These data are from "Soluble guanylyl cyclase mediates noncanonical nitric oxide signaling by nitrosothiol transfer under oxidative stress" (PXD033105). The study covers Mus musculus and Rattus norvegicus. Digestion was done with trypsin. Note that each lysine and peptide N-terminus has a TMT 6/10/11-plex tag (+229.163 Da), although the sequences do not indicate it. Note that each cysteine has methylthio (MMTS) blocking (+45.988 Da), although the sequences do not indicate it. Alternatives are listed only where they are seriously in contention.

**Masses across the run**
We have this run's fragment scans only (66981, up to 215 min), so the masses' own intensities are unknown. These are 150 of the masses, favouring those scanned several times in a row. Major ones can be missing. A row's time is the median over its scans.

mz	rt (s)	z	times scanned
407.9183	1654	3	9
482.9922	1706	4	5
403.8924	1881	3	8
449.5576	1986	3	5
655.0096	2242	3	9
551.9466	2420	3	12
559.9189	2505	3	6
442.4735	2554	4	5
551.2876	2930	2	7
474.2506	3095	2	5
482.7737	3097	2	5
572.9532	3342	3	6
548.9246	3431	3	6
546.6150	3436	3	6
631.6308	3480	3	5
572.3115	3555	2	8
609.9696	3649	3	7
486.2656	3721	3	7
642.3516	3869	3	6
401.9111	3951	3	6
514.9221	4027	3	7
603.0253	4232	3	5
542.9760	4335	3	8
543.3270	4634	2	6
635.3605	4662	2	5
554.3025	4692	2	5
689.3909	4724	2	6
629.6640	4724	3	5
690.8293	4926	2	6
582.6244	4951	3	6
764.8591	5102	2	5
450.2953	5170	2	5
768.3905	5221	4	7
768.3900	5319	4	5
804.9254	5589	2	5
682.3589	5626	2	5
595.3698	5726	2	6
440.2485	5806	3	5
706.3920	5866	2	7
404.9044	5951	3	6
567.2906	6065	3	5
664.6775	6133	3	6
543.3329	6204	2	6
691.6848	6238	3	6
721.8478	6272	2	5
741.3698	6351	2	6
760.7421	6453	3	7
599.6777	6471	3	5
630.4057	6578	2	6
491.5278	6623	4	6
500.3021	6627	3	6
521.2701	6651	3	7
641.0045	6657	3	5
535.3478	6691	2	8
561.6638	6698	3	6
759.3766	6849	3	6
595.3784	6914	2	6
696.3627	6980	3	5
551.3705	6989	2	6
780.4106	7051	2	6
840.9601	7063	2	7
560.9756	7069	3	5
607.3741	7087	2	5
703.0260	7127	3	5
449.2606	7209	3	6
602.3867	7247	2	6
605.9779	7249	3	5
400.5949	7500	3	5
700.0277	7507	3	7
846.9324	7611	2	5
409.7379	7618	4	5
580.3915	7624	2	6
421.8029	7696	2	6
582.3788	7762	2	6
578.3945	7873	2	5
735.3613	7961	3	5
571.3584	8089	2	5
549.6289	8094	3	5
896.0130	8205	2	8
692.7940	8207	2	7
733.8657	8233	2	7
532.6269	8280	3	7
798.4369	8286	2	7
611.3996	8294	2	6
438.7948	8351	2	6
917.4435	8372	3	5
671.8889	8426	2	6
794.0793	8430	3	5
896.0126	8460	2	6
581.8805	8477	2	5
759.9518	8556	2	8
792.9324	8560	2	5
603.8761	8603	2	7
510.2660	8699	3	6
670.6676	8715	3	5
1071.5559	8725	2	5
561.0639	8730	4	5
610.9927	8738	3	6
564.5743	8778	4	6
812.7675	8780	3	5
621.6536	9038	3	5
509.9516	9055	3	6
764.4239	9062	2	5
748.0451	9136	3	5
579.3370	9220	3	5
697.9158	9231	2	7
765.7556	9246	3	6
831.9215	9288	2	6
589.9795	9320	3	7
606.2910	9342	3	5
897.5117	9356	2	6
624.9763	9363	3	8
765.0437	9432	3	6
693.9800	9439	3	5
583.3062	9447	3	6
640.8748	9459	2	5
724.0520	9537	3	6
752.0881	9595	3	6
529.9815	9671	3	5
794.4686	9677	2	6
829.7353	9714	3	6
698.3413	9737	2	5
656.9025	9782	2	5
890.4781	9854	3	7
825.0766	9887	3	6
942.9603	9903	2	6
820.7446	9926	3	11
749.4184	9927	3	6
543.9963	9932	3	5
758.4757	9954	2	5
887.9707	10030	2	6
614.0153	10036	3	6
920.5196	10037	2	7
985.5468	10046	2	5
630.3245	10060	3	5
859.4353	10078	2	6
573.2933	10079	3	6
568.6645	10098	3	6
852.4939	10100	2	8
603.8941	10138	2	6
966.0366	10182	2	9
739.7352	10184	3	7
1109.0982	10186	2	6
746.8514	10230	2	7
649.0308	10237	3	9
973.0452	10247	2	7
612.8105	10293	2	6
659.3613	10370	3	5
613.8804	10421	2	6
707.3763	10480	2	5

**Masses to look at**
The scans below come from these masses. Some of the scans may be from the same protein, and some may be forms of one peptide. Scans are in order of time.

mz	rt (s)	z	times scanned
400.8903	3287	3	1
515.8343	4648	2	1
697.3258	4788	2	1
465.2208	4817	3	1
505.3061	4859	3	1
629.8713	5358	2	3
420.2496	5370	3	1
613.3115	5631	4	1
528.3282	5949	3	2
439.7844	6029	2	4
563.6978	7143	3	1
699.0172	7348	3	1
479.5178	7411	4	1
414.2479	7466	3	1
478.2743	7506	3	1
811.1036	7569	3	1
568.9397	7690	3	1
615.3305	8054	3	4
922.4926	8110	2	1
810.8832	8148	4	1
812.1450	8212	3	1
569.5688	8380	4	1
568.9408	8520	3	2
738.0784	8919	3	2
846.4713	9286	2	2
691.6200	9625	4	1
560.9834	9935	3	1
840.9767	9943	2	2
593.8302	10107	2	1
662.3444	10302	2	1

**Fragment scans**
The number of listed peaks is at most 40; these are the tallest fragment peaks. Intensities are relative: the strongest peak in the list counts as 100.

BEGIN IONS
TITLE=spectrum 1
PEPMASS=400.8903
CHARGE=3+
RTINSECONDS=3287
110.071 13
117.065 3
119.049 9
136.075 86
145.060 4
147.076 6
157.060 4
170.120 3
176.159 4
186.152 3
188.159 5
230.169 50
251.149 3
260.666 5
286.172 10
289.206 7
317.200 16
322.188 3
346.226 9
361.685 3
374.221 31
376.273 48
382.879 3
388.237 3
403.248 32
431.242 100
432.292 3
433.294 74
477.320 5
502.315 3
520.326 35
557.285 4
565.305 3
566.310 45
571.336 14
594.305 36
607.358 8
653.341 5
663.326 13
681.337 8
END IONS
What each peak is: y1 = 376.273, y2 = 433.294, y3 = 520.326, y3²⁺ = 260.666, y4 = 607.358, b1 = 317.200, b2 = 374.221, b3 = 431.242, b4 = 594.305, b5 = 681.337, y3-H2O = 502.315, b5-H2O = 663.326, a1 = 289.206, a2 = 346.226, a3 = 403.248, a4 = 566.310, a5 = 653.341, internal SG-CO = 117.065, internal SG = 145.060, imm. Y = 136.075, tag ion = 230.169
Rank 1: SGGYSSGK
Confidence: confident, 99%
Could also be: none in contention

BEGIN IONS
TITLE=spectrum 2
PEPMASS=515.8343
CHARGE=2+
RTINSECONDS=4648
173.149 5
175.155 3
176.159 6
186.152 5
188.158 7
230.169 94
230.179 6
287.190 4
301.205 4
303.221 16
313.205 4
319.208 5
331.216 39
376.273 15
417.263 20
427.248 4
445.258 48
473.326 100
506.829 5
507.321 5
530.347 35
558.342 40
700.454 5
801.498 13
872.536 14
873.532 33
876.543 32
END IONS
What each peak is: no ion series assigned
Rank 1: no reliable match

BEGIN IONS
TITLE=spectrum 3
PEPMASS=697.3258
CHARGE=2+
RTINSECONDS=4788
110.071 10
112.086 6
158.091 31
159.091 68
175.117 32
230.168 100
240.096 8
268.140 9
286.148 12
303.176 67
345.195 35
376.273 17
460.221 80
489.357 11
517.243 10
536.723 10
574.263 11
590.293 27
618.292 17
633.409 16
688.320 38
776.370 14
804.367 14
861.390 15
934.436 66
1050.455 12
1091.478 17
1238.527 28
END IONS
What each peak is: y1 = 175.117, y2 = 303.176, y5 = 590.293, y6 = 776.370, y8 = 934.436, b1 = 345.195, b2 = 460.221, b3 = 517.243, b4 = 618.292, b5 = 804.367, b6 = 861.390, b8 = 1091.478, y1-NH3 = 158.091, y2-NH3 = 286.148, p-H2O²⁺ = 688.320, imm. R-NH3 = 112.086, imm. W = 159.091, tag ion = 230.168
Rank 1: DDGTWGTEQR
Confidence: confident, 99%
Could also be: none in contention

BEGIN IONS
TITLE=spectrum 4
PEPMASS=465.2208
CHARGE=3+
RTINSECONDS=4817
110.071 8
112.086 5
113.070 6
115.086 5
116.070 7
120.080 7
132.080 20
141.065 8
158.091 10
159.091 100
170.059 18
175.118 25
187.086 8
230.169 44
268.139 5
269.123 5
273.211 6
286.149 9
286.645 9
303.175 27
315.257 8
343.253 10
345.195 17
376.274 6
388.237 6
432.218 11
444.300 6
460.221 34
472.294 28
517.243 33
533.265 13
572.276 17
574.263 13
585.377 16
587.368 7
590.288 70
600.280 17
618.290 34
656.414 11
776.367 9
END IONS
The same neutral mass as scan 3, in a different charge state and at about the same time. Recurring here: scan 3's b1, b2, b3, b4, y1, y2, y5 and y6.
What each peak is: y1 = 175.118, y2 = 303.175, y3 = 432.218, y4 = 533.265, y5 = 590.288, y6 = 776.367, b1 = 345.195, b2 = 460.221, b3 = 517.243, b4 = 618.290, y1-NH3 = 158.091, y2-NH3 = 286.149, y5-H2O = 572.276, y5-H2O²⁺ = 286.645, b4-H2O = 600.280, imm. R-NH3 = 112.086, imm. W = 159.091, tag ion = 230.169
Rank 1: DDGTWGTEQR
Confidence: confident, 99%
Could also be: none in contention

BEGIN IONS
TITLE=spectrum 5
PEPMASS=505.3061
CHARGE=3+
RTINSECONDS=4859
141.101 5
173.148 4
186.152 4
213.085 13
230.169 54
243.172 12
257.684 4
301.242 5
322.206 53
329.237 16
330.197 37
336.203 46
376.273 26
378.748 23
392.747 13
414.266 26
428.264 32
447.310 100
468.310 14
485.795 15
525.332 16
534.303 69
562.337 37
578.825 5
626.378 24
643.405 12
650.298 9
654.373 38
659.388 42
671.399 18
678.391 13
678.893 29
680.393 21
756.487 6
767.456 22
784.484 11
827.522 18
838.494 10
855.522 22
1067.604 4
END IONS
What each peak is: y1 = 376.273, y2 = 447.310, y3 = 562.337, y4 = 659.388, y4²⁺ = 330.197, b1 = 329.237, b2²⁺ = 243.172, b4 = 671.399, b4²⁺ = 336.203, b5 = 784.484, b5²⁺ = 392.747, b6 = 855.522, b6²⁺ = 428.264, b8 = 1067.604, b8²⁺ = 534.303, b2-NH3 = 468.310, b3-NH3 = 525.332, b4-NH3 = 654.373, b5-NH3 = 767.456, b6-NH3 = 838.494, a1 = 301.242, a4 = 643.405, a5 = 756.487, a6 = 827.522, internal PD = 213.085, tag ion = 230.169
Rank 1: VRGELAPDAK
Confidence: confident, 99%
Could also be: none in contention

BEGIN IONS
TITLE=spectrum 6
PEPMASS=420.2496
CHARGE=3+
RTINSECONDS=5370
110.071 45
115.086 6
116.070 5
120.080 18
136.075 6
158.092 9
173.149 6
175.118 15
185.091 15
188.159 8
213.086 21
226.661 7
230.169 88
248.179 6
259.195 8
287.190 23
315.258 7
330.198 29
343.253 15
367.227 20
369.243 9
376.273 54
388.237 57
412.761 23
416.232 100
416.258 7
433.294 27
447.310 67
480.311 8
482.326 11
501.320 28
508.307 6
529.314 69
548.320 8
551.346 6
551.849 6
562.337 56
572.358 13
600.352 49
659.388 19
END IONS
Relative to scan 5, this peptide measures about 255.17 Da lighter. The peaks in common include that scan's y1, y2, y3, y4 and y4²⁺. Moved by the same mass: scan 5's b4 to 416.232 (b2 here), b5 to 529.314 (b3 here), b6 to 600.352 (b4 here).
What each peak is: y1 = 376.273, y2 = 447.310, y3 = 562.337, y4 = 659.388, y4²⁺ = 330.198, b1 = 287.190, b2 = 416.232, b3 = 529.314, b4 = 600.352, a1 = 259.195, a2 = 388.237, a3 = 501.320, a4 = 572.358, internal PD-CO = 185.091, internal PD = 213.086, tag ion = 230.169
Rank 1: GELAPDAK
Confidence: confident, 99%
Could also be: none in contention

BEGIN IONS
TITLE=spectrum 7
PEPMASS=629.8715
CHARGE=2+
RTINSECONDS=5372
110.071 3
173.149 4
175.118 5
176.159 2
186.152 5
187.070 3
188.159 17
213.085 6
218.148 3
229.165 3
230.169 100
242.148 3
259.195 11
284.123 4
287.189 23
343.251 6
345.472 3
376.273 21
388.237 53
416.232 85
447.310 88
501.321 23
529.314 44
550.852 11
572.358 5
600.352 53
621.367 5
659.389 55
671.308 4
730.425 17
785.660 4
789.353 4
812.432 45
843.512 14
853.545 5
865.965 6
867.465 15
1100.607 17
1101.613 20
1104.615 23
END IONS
Same neutral mass as scan 6, at another charge and at about the same time. Recurring here: scan 6's b1, b2, b3, b4, y1, y2 and y4.
What each peak is: y1 = 376.273, y2 = 447.310, y4 = 659.389, y5 = 730.425, y6 = 843.512, b1 = 287.189, b2 = 416.232, b3 = 529.314, b4 = 600.352, b6 = 812.432, a1 = 259.195, a2 = 388.237, a3 = 501.321, a4 = 572.358, internal DA = 187.070, internal PD = 213.085, internal APD = 284.123, tag ion = 230.169
Rank 1: GELAPDAK
Confidence: confident, 99%
Could also be: none in contention

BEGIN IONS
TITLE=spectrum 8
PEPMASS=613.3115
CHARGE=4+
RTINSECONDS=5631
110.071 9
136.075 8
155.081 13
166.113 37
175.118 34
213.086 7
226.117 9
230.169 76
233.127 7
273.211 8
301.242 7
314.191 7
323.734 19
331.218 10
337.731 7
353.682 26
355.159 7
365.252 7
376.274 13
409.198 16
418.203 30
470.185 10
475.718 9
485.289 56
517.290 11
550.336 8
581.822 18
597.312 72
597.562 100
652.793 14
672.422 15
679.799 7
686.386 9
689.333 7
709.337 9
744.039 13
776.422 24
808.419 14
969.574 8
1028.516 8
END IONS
What each peak is: y1 = 175.118, y2 = 331.218, y2²⁺ = 166.113, y5²⁺ = 353.682, y6²⁺ = 418.203, y7²⁺ = 475.718, y11²⁺ = 652.793, y12²⁺ = 709.337, b2²⁺ = 337.731, b5²⁺ = 517.290, b9²⁺ = 686.386, b11²⁺ = 808.419, y2-NH3 = 314.191, y5-NH3 = 689.333, y6-H2O²⁺ = 409.198, b5-CH4SO = 969.574, p-CH4SO⁴⁺ = 597.312, internal PGA = 226.117, internal PGAE = 355.159, internal PGAED = 470.185, imm. Y = 136.075, tag ion = 230.169, p-CH4SO⁴⁺+i = 597.562
Rank 1: SKM[Oxidation]PDLPGAEDEPYDRR
Confidence: confident, 99%
Could also be: none in contention

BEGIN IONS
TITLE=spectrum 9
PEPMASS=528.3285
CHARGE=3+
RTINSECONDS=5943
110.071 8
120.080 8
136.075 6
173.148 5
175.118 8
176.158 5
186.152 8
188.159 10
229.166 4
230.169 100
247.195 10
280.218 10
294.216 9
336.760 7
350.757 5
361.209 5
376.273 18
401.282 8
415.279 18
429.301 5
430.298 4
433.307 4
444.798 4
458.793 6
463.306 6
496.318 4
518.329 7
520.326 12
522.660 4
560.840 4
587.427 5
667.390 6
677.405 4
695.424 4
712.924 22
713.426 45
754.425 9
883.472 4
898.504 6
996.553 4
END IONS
What each peak is: y1 = 376.273, y2 = 463.306, y3 = 520.326, y4 = 667.390, y5 = 754.425, y6 = 883.472, y7 = 996.553, b1 = 587.427, b1²⁺ = 294.216, b2²⁺ = 350.757, b3²⁺ = 415.279, b4²⁺ = 458.793, b6²⁺ = 560.840, p-NH3³⁺ = 522.660, imm. F = 120.080, tag ion = 230.169
Rank 1: KIESFGSK
Confidence: confident, 99%
Could also be: none in contention

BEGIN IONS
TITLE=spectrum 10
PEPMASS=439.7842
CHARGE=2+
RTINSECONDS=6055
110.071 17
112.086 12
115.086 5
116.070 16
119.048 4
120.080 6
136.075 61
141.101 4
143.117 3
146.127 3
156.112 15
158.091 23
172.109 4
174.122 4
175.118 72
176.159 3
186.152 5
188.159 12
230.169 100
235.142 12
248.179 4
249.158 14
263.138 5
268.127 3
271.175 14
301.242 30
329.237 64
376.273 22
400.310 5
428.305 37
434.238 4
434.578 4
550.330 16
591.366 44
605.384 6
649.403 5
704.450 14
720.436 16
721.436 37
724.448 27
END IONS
What each peak is: no ion series assigned
Rank 1: not identified

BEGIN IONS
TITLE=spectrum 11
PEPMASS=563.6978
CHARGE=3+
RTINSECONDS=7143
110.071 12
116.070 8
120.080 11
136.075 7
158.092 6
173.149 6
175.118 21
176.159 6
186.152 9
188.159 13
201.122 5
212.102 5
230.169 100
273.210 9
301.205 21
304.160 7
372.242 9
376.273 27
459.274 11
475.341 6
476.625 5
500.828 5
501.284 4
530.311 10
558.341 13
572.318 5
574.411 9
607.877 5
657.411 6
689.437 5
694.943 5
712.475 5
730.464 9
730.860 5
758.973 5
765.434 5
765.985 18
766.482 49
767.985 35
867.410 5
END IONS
What each peak is: y1 = 376.273, y2 = 475.341, y3 = 574.411, y4 = 689.437, y9²⁺ = 694.943, b1 = 301.205, b2 = 372.242, b3 = 459.274, b4 = 530.311, b6²⁺ = 500.828, b7²⁺ = 558.341, b8²⁺ = 607.877, b9²⁺ = 657.411, a1 = 273.210, tag ion = 230.169
Rank 1: AASALKDVVK
Confidence: confident, 99%
Could also be: none in contention

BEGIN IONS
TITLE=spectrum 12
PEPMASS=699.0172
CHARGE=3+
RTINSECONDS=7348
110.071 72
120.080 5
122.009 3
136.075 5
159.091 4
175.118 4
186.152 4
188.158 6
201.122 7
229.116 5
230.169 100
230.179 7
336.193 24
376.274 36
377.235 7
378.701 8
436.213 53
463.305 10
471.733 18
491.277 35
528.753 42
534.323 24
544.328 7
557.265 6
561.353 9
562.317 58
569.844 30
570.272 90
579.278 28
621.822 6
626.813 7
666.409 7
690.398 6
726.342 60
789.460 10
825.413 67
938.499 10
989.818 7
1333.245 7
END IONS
What each peak is: y1 = 376.274, y2 = 463.305, y4 = 726.342, y5 = 825.413, y6 = 938.499, b1 = 377.235, b2 = 491.277, b3 = 562.317, b5²⁺ = 378.701, b6²⁺ = 436.213, b7²⁺ = 471.733, b8²⁺ = 528.753, b9²⁺ = 579.278, b9-H2O²⁺ = 570.272, b10-H2O²⁺ = 626.813, a3 = 534.323, imm. H = 110.071, imm. F = 120.080, tag ion = 230.169
Rank 1: FNAHGDANTIVCNSK
Confidence: confident, 99%
Could also be: none in contention

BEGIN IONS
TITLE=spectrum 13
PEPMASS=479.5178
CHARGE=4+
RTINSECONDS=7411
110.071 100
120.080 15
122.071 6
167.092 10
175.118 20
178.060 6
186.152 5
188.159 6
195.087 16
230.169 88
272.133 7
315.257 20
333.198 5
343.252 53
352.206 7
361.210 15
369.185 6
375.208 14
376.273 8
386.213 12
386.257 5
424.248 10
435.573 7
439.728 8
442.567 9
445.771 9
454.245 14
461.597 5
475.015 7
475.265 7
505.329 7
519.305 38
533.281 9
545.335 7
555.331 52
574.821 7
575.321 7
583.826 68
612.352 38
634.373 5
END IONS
What each peak is: y1 = 175.118, y3 = 386.213, y4 = 533.281, y5²⁺ = 445.771, y6²⁺ = 519.305, y7²⁺ = 583.826, y9³⁺ = 454.245, b1 = 343.252, b3 = 555.331, b4 = 612.352, b5²⁺ = 375.208, b6²⁺ = 439.728, b8³⁺ = 461.597, y2-NH3 = 272.133, y3-NH3 = 369.185, y7-H2O²⁺ = 574.821, a1 = 315.257, p-H2O⁴⁺ = 475.015, p-NH3⁴⁺ = 475.265, internal GH-CO = 167.092, internal GH = 195.087, internal FK = 505.329, internal EFK = 634.373, imm. H = 110.071, imm. F = 120.080, tag ion = 230.169, y7-H2O²⁺+i = 575.321
Rank 1: LPDGHEFKFPNR
Confidence: confident, 99%
Could also be: none in contention

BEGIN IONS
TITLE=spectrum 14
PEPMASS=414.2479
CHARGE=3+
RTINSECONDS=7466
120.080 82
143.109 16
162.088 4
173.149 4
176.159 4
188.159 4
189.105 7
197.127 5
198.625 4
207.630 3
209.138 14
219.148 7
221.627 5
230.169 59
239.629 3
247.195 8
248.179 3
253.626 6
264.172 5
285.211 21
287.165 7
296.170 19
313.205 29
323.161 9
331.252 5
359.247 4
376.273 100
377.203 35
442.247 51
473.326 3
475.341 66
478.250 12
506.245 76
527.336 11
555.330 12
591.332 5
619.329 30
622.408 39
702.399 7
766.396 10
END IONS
What each peak is: no ion series assigned
Rank 1: unassigned

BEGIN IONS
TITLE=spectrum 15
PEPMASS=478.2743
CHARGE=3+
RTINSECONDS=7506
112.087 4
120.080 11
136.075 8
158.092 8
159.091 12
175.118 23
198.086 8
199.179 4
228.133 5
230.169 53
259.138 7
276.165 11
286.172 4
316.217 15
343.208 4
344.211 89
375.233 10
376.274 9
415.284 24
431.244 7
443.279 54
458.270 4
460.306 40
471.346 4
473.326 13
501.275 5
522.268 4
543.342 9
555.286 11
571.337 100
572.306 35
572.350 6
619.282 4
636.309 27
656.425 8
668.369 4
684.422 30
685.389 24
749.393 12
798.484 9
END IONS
What each peak is: y1 = 175.118, y2 = 276.165, y3 = 375.233, y4 = 522.268, y5 = 636.309, y6 = 749.393, b1 = 344.211, b2 = 443.279, b3 = 571.337, b4 = 684.422, y1-NH3 = 158.092, y2-NH3 = 259.138, y4-CH4SO = 458.270, y5-NH3 = 619.282, y7-CH4SO = 798.484, a1 = 316.217, a2 = 415.284, a3 = 543.342, a4 = 656.425, internal VQ = 228.133, imm. R-NH3 = 112.087, tag ion = 230.169
Rank 1: NVQILNM[Oxidation]VTR
Confidence: confident, 99%
Could also be: none in contention

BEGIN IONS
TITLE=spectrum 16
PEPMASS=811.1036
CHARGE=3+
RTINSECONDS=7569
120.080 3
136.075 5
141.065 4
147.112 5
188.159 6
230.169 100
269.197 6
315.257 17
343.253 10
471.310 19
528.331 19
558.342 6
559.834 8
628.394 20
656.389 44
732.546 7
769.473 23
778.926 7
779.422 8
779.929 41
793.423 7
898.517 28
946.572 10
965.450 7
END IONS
What each peak is: no ion series assigned
Rank 1: no peptide assigned

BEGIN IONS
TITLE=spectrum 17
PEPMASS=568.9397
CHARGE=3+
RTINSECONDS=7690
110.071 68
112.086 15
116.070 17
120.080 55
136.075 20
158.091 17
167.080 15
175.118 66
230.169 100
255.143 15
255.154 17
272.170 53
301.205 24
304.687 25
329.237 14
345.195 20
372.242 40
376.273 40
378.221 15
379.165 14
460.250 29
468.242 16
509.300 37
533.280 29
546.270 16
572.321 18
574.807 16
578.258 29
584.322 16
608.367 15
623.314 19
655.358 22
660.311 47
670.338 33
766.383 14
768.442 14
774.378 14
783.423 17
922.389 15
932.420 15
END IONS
What each peak is: y1 = 175.118, y2 = 272.170, y4 = 533.280, y5 = 670.338, y6 = 783.423, y7 = 932.420, b1 = 345.195, b3 = 546.270, b4 = 660.311, b6 = 922.389, y1-NH3 = 158.091, y2-NH3 = 255.143, b8-NH3²⁺ = 578.258, imm. H = 110.071, imm. R-NH3 = 112.086, imm. F = 120.080, tag ion = 230.169
Rank 1: DSNNLCLHFNPR
Confidence: confident, 99%
Could also be: none in contention

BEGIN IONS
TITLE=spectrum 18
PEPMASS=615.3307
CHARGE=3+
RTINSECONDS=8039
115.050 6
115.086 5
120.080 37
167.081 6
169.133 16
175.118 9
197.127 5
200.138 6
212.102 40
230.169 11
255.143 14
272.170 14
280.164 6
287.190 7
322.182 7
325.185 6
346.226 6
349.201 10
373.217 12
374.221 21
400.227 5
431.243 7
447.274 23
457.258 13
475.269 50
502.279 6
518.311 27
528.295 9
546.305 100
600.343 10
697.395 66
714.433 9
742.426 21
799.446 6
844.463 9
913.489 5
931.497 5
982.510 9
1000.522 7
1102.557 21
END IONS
What each peak is: y1 = 175.118, y2 = 272.170, y3 = 373.217, y5 = 600.343, y6 = 697.395, y6²⁺ = 349.201, y7 = 844.463, y8 = 931.497, y11 = 1102.557, b1 = 287.190, b2 = 374.221, b3 = 475.269, b4 = 546.305, b6 = 742.426, b7 = 799.446, b9 = 913.489, b10 = 1000.522, y2-NH3 = 255.143, b3-H2O = 457.258, b4-H2O = 528.295, b10-H2O = 982.510, a2 = 346.226, a3 = 447.274, a4 = 518.311, a6 = 714.433, internal GG = 115.050, internal PV-CO = 169.133, internal PV = 197.127, internal PN = 212.102, internal PNI = 325.185, imm. F = 120.080, tag ion = 230.169
Rank 1: GSTAPVGGGSFPNITPR
Confidence: confident, 99%
Could also be: none in contention

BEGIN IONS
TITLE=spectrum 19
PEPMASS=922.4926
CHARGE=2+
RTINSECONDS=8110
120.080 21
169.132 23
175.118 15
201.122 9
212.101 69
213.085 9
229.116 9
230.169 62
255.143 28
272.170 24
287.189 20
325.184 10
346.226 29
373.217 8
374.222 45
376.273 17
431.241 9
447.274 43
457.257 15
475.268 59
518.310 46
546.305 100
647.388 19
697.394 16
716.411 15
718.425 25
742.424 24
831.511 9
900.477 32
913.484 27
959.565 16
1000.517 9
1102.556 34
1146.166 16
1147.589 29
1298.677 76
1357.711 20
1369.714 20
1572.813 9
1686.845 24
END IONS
The same neutral mass as scan 18, at another charge. Recurring here: that scan's b6, b9, b10, y1, y2, y3, y6 and y11.
What each peak is: y1 = 175.118, y2 = 272.170, y3 = 373.217, y6 = 697.394, y11 = 1102.556, y13 = 1298.677, y14 = 1369.714, b1 = 287.189, b2 = 374.222, b3 = 475.268, b4 = 546.305, b6 = 742.424, b9 = 913.484, b10 = 1000.517, b11 = 1147.589, b15 = 1572.813, y2-NH3 = 255.143, b3-H2O = 457.257, a2 = 346.226, a3 = 447.274, a4 = 518.310, internal PN = 212.101, internal PNI = 325.184, imm. F = 120.080, tag ion = 230.169
Rank 1: GSTAPVGGGSFPNITPR
Confidence: confident, 99%
Could also be: none in contention

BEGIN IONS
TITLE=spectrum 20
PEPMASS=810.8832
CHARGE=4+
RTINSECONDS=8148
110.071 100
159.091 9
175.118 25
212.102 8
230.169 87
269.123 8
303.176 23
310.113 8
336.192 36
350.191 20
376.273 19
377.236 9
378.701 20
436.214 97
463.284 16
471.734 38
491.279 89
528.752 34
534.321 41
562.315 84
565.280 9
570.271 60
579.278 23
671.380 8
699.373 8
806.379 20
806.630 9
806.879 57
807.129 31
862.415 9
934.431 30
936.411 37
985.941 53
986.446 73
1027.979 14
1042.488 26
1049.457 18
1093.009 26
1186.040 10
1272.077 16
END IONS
Relative to scan 12, this peptide measures about 1145.47 Da heavier. The peaks in common include that scan's b1, b2, b3, b5²⁺, b6²⁺, b7²⁺, b8²⁺ and b9²⁺.
What each peak is: y1 = 175.118, y2 = 303.176, y8 = 934.431, y9 = 1049.457, y14²⁺ = 936.411, y15²⁺ = 985.941, y16²⁺ = 1042.488, y17²⁺ = 1093.009, b1 = 377.236, b2 = 491.279, b3 = 562.315, b4 = 699.373, b4²⁺ = 350.191, b5²⁺ = 378.701, b6²⁺ = 436.214, b7²⁺ = 471.734, b8²⁺ = 528.752, b9²⁺ = 579.278, b9-H2O²⁺ = 570.271, a2 = 463.284, a3 = 534.321, a4 = 671.380, p-H2O⁴⁺ = 806.379, p-NH3⁴⁺ = 806.630, internal HGD = 310.113, imm. H = 110.071, imm. W = 159.091, tag ion = 230.169, y15²⁺+i = 986.446
Rank 1: FNAHGDANTIVCNSKDDGTWGTEQR
Confidence: confident, 99%
Could also be: none in contention

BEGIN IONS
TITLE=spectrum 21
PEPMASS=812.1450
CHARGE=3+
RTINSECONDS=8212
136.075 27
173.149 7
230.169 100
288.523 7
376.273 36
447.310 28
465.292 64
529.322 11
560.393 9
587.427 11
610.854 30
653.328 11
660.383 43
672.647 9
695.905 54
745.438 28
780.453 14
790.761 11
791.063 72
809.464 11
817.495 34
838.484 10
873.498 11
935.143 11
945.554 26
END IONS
What each peak is: y1 = 376.273, y2 = 447.310, y3 = 560.393, y6 = 817.495, y7 = 945.554, b1 = 587.427, b4²⁺ = 465.292, b5²⁺ = 529.322, b6²⁺ = 610.854, b7²⁺ = 660.383, b8²⁺ = 695.905, b9²⁺ = 745.438, b10²⁺ = 809.464, b12²⁺ = 873.498, imm. Y = 136.075, tag ion = 230.169
Rank 1: KINDQYVAVQGAELAK
Confidence: confident, 99%
Could also be: none in contention

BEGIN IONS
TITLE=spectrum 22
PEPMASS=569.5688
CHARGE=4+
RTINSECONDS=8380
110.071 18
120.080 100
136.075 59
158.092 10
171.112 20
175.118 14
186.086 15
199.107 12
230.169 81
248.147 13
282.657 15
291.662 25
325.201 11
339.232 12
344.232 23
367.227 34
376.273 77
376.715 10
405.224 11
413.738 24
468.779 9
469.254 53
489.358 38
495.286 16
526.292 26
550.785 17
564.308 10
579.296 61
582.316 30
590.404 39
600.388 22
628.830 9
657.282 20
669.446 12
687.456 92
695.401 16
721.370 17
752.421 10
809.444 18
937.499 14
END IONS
What each peak is: y1 = 376.273, y2 = 489.358, y3 = 590.404, y4 = 687.456, y4²⁺ = 344.232, b1 = 367.227, b2 = 495.286, b2²⁺ = 248.147, b3 = 582.316, b3²⁺ = 291.662, b4 = 695.401, b5 = 752.421, b5²⁺ = 376.715, b6 = 809.444, b6²⁺ = 405.224, b7 = 937.499, b7²⁺ = 469.254, b8²⁺ = 550.785, b9²⁺ = 579.296, b10²⁺ = 628.830, b12²⁺ = 721.370, y4-H2O = 669.446, b3-H2O = 564.308, b3-H2O²⁺ = 282.657, a1 = 339.232, internal GQ-CO = 158.092, internal LG = 171.112, internal GQ = 186.086, internal PT = 199.107, imm. H = 110.071, imm. F = 120.080, imm. Y = 136.075, tag ion = 230.169
Rank 1: HQSLGGQYGVQGFPTIK
Confidence: confident, 99%
Could also be: none in contention

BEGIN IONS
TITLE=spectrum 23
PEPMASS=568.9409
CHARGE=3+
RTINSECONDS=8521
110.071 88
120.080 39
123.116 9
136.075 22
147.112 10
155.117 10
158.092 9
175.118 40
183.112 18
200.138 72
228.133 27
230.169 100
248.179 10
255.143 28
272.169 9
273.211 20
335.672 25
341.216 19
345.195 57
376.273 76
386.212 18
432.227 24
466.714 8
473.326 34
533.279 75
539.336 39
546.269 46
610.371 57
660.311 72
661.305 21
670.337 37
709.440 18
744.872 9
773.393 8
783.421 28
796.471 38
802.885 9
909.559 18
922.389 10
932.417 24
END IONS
The same precursor as scan 17, but 14 min later. Shared peaks include scan 17's b4, b6, y1, y2, y4, y5, y6 and y7.
What each peak is: y1 = 175.118, y2 = 272.169, y3 = 386.212, y4 = 533.279, y5 = 670.337, y5²⁺ = 335.672, y6 = 783.421, y7 = 932.417, y7²⁺ = 466.714, b1 = 345.195, b2 = 432.227, b3 = 546.269, b4 = 660.311, b5 = 773.393, b6 = 922.389, y1-NH3 = 158.092, y2-NH3 = 255.143, internal NL-CO = 200.138, internal NL = 228.133, imm. H = 110.071, imm. F = 120.080, tag ion = 230.169
Rank 1: DSNNLCLHFNPR
Confidence: confident, 99%
Could also be: none in contention

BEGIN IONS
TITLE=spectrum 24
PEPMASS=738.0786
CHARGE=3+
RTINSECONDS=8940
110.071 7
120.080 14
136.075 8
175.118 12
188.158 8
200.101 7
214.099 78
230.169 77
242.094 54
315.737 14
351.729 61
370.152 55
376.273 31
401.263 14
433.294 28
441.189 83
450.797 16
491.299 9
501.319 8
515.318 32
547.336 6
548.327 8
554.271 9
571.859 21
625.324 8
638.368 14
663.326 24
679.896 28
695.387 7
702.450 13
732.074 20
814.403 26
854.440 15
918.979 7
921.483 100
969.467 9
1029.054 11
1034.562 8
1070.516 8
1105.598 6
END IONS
What each peak is: y1 = 376.273, y2 = 491.299, y3 = 638.368, y5 = 854.440, y6 = 969.467, y7 = 1070.516, b2 = 702.450, b2²⁺ = 351.729, b3²⁺ = 401.263, b4²⁺ = 450.797, b5²⁺ = 515.318, b6²⁺ = 571.859, b8²⁺ = 679.896, b12²⁺ = 918.979, p-H2O³⁺ = 732.074, imm. F = 120.080, tag ion = 230.169
Rank 1: KDVVELTDDTFDK
Confidence: confident, 99%
Could also be: none in contention

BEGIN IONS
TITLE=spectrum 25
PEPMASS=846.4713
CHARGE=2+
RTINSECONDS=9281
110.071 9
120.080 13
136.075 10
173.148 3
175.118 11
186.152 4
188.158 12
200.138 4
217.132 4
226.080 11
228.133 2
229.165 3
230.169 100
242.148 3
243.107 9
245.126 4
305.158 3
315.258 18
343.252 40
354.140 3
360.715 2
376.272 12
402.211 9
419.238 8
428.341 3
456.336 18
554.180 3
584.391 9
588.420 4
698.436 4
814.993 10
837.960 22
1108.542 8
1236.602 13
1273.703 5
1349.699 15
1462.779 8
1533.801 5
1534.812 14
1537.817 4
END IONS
What each peak is: y1 = 175.118, y3 = 419.238, y9 = 1108.542, y10 = 1236.602, y11 = 1349.699, b1 = 343.252, b2 = 456.336, b3 = 584.391, b4 = 698.436, b9 = 1273.703, y2-NH3 = 305.158, y3-NH3 = 402.211, a1 = 315.258, a2 = 428.341, p-NH3²⁺ = 837.960, internal QV-CO = 200.138, internal PF-CO = 217.132, internal QV = 228.133, internal IQ = 242.148, internal QN = 243.107, internal PF = 245.126, imm. F = 120.080, imm. Y = 136.075, tag ion = 230.169
Rank 1: LIQNQVANYPFR
Confidence: confident, 99%
Could also be: none in contention

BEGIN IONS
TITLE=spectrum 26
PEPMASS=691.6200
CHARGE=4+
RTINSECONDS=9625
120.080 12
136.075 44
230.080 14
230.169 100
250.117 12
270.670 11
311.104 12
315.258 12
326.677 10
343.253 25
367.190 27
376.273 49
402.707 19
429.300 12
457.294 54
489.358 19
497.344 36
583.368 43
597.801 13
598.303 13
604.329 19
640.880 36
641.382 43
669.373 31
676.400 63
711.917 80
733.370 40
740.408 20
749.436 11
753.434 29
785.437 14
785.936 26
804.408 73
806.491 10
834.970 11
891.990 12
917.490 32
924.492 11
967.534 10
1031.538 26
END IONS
What each peak is: y1 = 376.273, y2 = 489.358, y4²⁺ = 497.344, y6²⁺ = 583.368, y7²⁺ = 640.880, y8²⁺ = 676.400, y9²⁺ = 711.917, y10²⁺ = 785.437, b1 = 343.253, b2 = 457.294, b3 = 604.329, b4 = 733.370, b5 = 804.408, b6 = 917.490, b7 = 1031.538, y10-CH4SO²⁺ = 753.434, b4-CH4SO = 669.373, b5-CH4SO = 740.408, b7-CH4SO = 967.534, a1 = 315.258, a2 = 429.300, internal YM[Oxidation] = 311.104, imm. F = 120.080, imm. Y = 136.075, tag ion = 230.169, y7²⁺+i = 641.382, y10²⁺+i = 785.936
Rank 1: LNM[Oxidation]EAINYM[Oxidation]AADGDFKIK
Confidence: confident, 99%
Could also be: none in contention

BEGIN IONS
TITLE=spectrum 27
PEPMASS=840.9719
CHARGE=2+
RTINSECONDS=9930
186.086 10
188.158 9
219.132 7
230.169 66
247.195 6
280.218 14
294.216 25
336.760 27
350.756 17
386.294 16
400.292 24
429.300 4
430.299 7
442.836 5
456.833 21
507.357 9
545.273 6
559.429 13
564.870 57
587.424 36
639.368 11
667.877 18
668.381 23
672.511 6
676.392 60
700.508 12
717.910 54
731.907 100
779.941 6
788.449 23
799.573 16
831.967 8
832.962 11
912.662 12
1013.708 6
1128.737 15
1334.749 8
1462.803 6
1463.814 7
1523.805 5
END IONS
What each peak is: y2 = 219.132, b1 = 587.424, b2 = 700.508, b3 = 799.573, b4 = 912.662, b5 = 1013.708, b5²⁺ = 507.357, b6 = 1128.737, b6²⁺ = 564.870, b7²⁺ = 639.368, b8 = 1334.749, b8²⁺ = 667.877, b9 = 1462.803, b9²⁺ = 731.907, b10²⁺ = 788.449, b10-NH3²⁺ = 779.941, a1 = 559.429, a2 = 672.511, p-H2O²⁺ = 831.967, internal GQ = 186.086, tag ion = 230.169, b8²⁺+i = 668.381, b9+i = 1463.814
Rank 1: KIVITDCGQLS
Confidence: confident, 99%
Could also be: none in contention

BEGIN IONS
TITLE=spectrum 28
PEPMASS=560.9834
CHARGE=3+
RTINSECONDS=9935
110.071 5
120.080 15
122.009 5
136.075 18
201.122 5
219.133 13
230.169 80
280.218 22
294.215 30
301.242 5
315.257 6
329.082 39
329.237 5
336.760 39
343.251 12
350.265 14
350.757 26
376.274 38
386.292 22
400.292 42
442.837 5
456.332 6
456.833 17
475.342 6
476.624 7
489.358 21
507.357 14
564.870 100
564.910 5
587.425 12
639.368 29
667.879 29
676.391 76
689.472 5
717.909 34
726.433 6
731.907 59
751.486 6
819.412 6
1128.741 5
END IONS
Same neutral mass as scan 27, at another charge and at about the same time. Shared peaks include that scan's b1, b5²⁺, b6, b6²⁺, b7²⁺, b8²⁺, b9²⁺ and y2.
What each peak is: y2 = 219.133, b1 = 587.425, b1²⁺ = 294.215, b2²⁺ = 350.757, b3²⁺ = 400.292, b4²⁺ = 456.833, b5²⁺ = 507.357, b6 = 1128.741, b6²⁺ = 564.870, b7²⁺ = 639.368, b8²⁺ = 667.879, b9²⁺ = 731.907, y2-H2O = 201.122, tag ion = 230.169
Rank 1: KIVITDCGQLS
Confidence: confident, 99%
Could also be: none in contention

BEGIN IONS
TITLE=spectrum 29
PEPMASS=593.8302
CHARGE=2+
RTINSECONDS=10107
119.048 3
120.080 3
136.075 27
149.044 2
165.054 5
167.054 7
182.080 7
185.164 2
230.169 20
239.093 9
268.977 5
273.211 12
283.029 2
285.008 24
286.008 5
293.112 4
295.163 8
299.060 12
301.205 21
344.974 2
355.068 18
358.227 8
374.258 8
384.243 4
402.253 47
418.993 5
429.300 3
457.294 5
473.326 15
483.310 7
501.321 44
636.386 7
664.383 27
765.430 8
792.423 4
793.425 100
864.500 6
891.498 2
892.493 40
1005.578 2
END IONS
What each peak is: y1 = 182.080, y2 = 295.163, b1 = 301.205, b2 = 402.253, b3 = 501.321, b4 = 664.383, b5 = 793.425, b6 = 892.493, b7 = 1005.578, b2-H2O = 384.243, b3-H2O = 483.310, a1 = 273.211, a2 = 374.258, a3 = 473.326, a4 = 636.386, a5 = 765.430, a6 = 864.500, internal YE = 293.112, imm. Y = 136.075, tag ion = 230.169
Rank 1: ATVYEVIY
Confidence: confident, 99%
Could also be: none in contention

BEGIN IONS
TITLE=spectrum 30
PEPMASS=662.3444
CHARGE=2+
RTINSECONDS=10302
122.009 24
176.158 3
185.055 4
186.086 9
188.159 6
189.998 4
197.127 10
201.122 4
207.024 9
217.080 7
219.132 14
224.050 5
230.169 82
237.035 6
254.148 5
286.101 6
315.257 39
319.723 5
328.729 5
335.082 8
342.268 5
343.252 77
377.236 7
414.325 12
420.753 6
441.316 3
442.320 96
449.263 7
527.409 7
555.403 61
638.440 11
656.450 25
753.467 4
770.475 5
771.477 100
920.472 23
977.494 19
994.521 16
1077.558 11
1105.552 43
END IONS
Relative to scan 27, the neutral mass is about 357.26 Da lighter. Recurring here: scan 27's y2. Moved by the same mass: that scan's b2 to 343.252 (b1 here), b3 to 442.320 (b2 here), b4 to 555.403 (b3 here), b5 to 656.450 (b4 here), b6 to 771.477 (b5 here).
What each peak is: y2 = 219.132, b1 = 343.252, b2 = 442.320, b3 = 555.403, b4 = 656.450, b5 = 771.477, b6 = 920.472, b7 = 977.494, b8 = 1105.552, y2-H2O = 201.122, b4-H2O = 638.440, b5-H2O = 753.467, a1 = 315.257, a2 = 414.325, a3 = 527.409, a8 = 1077.558, internal GQ = 186.086, internal CG = 207.024, internal TD = 217.080, internal CGQ = 335.082, tag ion = 230.169
Rank 1: IVITDCGQLS
Confidence: confident, 99%
Could also be: none in contention

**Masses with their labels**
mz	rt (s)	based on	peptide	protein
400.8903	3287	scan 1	SGGYSSGK	Pdia6
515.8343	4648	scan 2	unlabelled	-
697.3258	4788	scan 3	DDGTWGTEQR	Lgals1
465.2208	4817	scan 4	DDGTWGTEQR	Lgals1
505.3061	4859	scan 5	VRGELAPDAK	Lgals1
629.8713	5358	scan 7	GELAPDAK	Lgals1
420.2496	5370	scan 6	GELAPDAK	Lgals1
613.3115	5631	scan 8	SKM[Oxidation]PDLPGAEDEPYDRR	Kyat1
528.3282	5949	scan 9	KIESFGSK	Ppif
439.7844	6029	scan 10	unlabelled	-
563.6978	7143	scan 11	AASALKDVVK	Pdia6
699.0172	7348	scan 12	FNAHGDANTIVCNSK	Lgals1
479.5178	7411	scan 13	LPDGHEFKFPNR	Lgals1
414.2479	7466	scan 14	unlabelled	-
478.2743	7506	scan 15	NVQILNM[Oxidation]VTR	Timm23
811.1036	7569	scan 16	unlabelled	-
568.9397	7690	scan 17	DSNNLCLHFNPR	Lgals1
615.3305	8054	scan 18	GSTAPVGGGSFPNITPR	Pdia6
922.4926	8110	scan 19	GSTAPVGGGSFPNITPR	Pdia6
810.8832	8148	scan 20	FNAHGDANTIVCNSKDDGTWGTEQR	Lgals1
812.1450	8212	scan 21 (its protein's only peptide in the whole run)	KINDQYVAVQGAELAK	Tmem168 (rests on one peptide)
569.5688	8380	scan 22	HQSLGGQYGVQGFPTIK	Pdia6
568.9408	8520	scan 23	DSNNLCLHFNPR	Lgals1
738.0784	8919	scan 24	KDVVELTDDTFDK	Pdia6
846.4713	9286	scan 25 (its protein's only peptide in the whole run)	LIQNQVANYPFR	Lmf2 (rests on one peptide)
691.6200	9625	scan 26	LNM[Oxidation]EAINYM[Oxidation]AADGDFKIK	Lgals1
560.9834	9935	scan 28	KIVITDCGQLS	Ppif
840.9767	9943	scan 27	KIVITDCGQLS	Ppif
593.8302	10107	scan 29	ATVYEVIY	Tle3 (or a close relative)
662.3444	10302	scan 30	IVITDCGQLS	Ppif

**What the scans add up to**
- Scans 1, 11, 18, 19, 22 and 24: 5 peptides of Protein disulfide-isomerase A6 (Pdia6, Q63081, Rattus norvegicus). These scans cover residues 68-77, 86-102, 143-150, 160-172 and 393-409 of its 440 residues.
- Scans 3, 4, 5, 6, 7, 12, 13, 17, 20, 23 and 26: 8 peptides of Galectin-1 (Lgals1, P11762, Rattus norvegicus). These scans cover residues 20-29, 38-74 and 101-130 of its 135 residues.
- Scans 9, 27, 28 and 30: 3 peptides of Peptidyl-prolyl cis-trans isomerase F, mitochondrial (Ppif, P29117, Rattus norvegicus). These scans cover residues 182-189 and 196-206 of its 206 residues.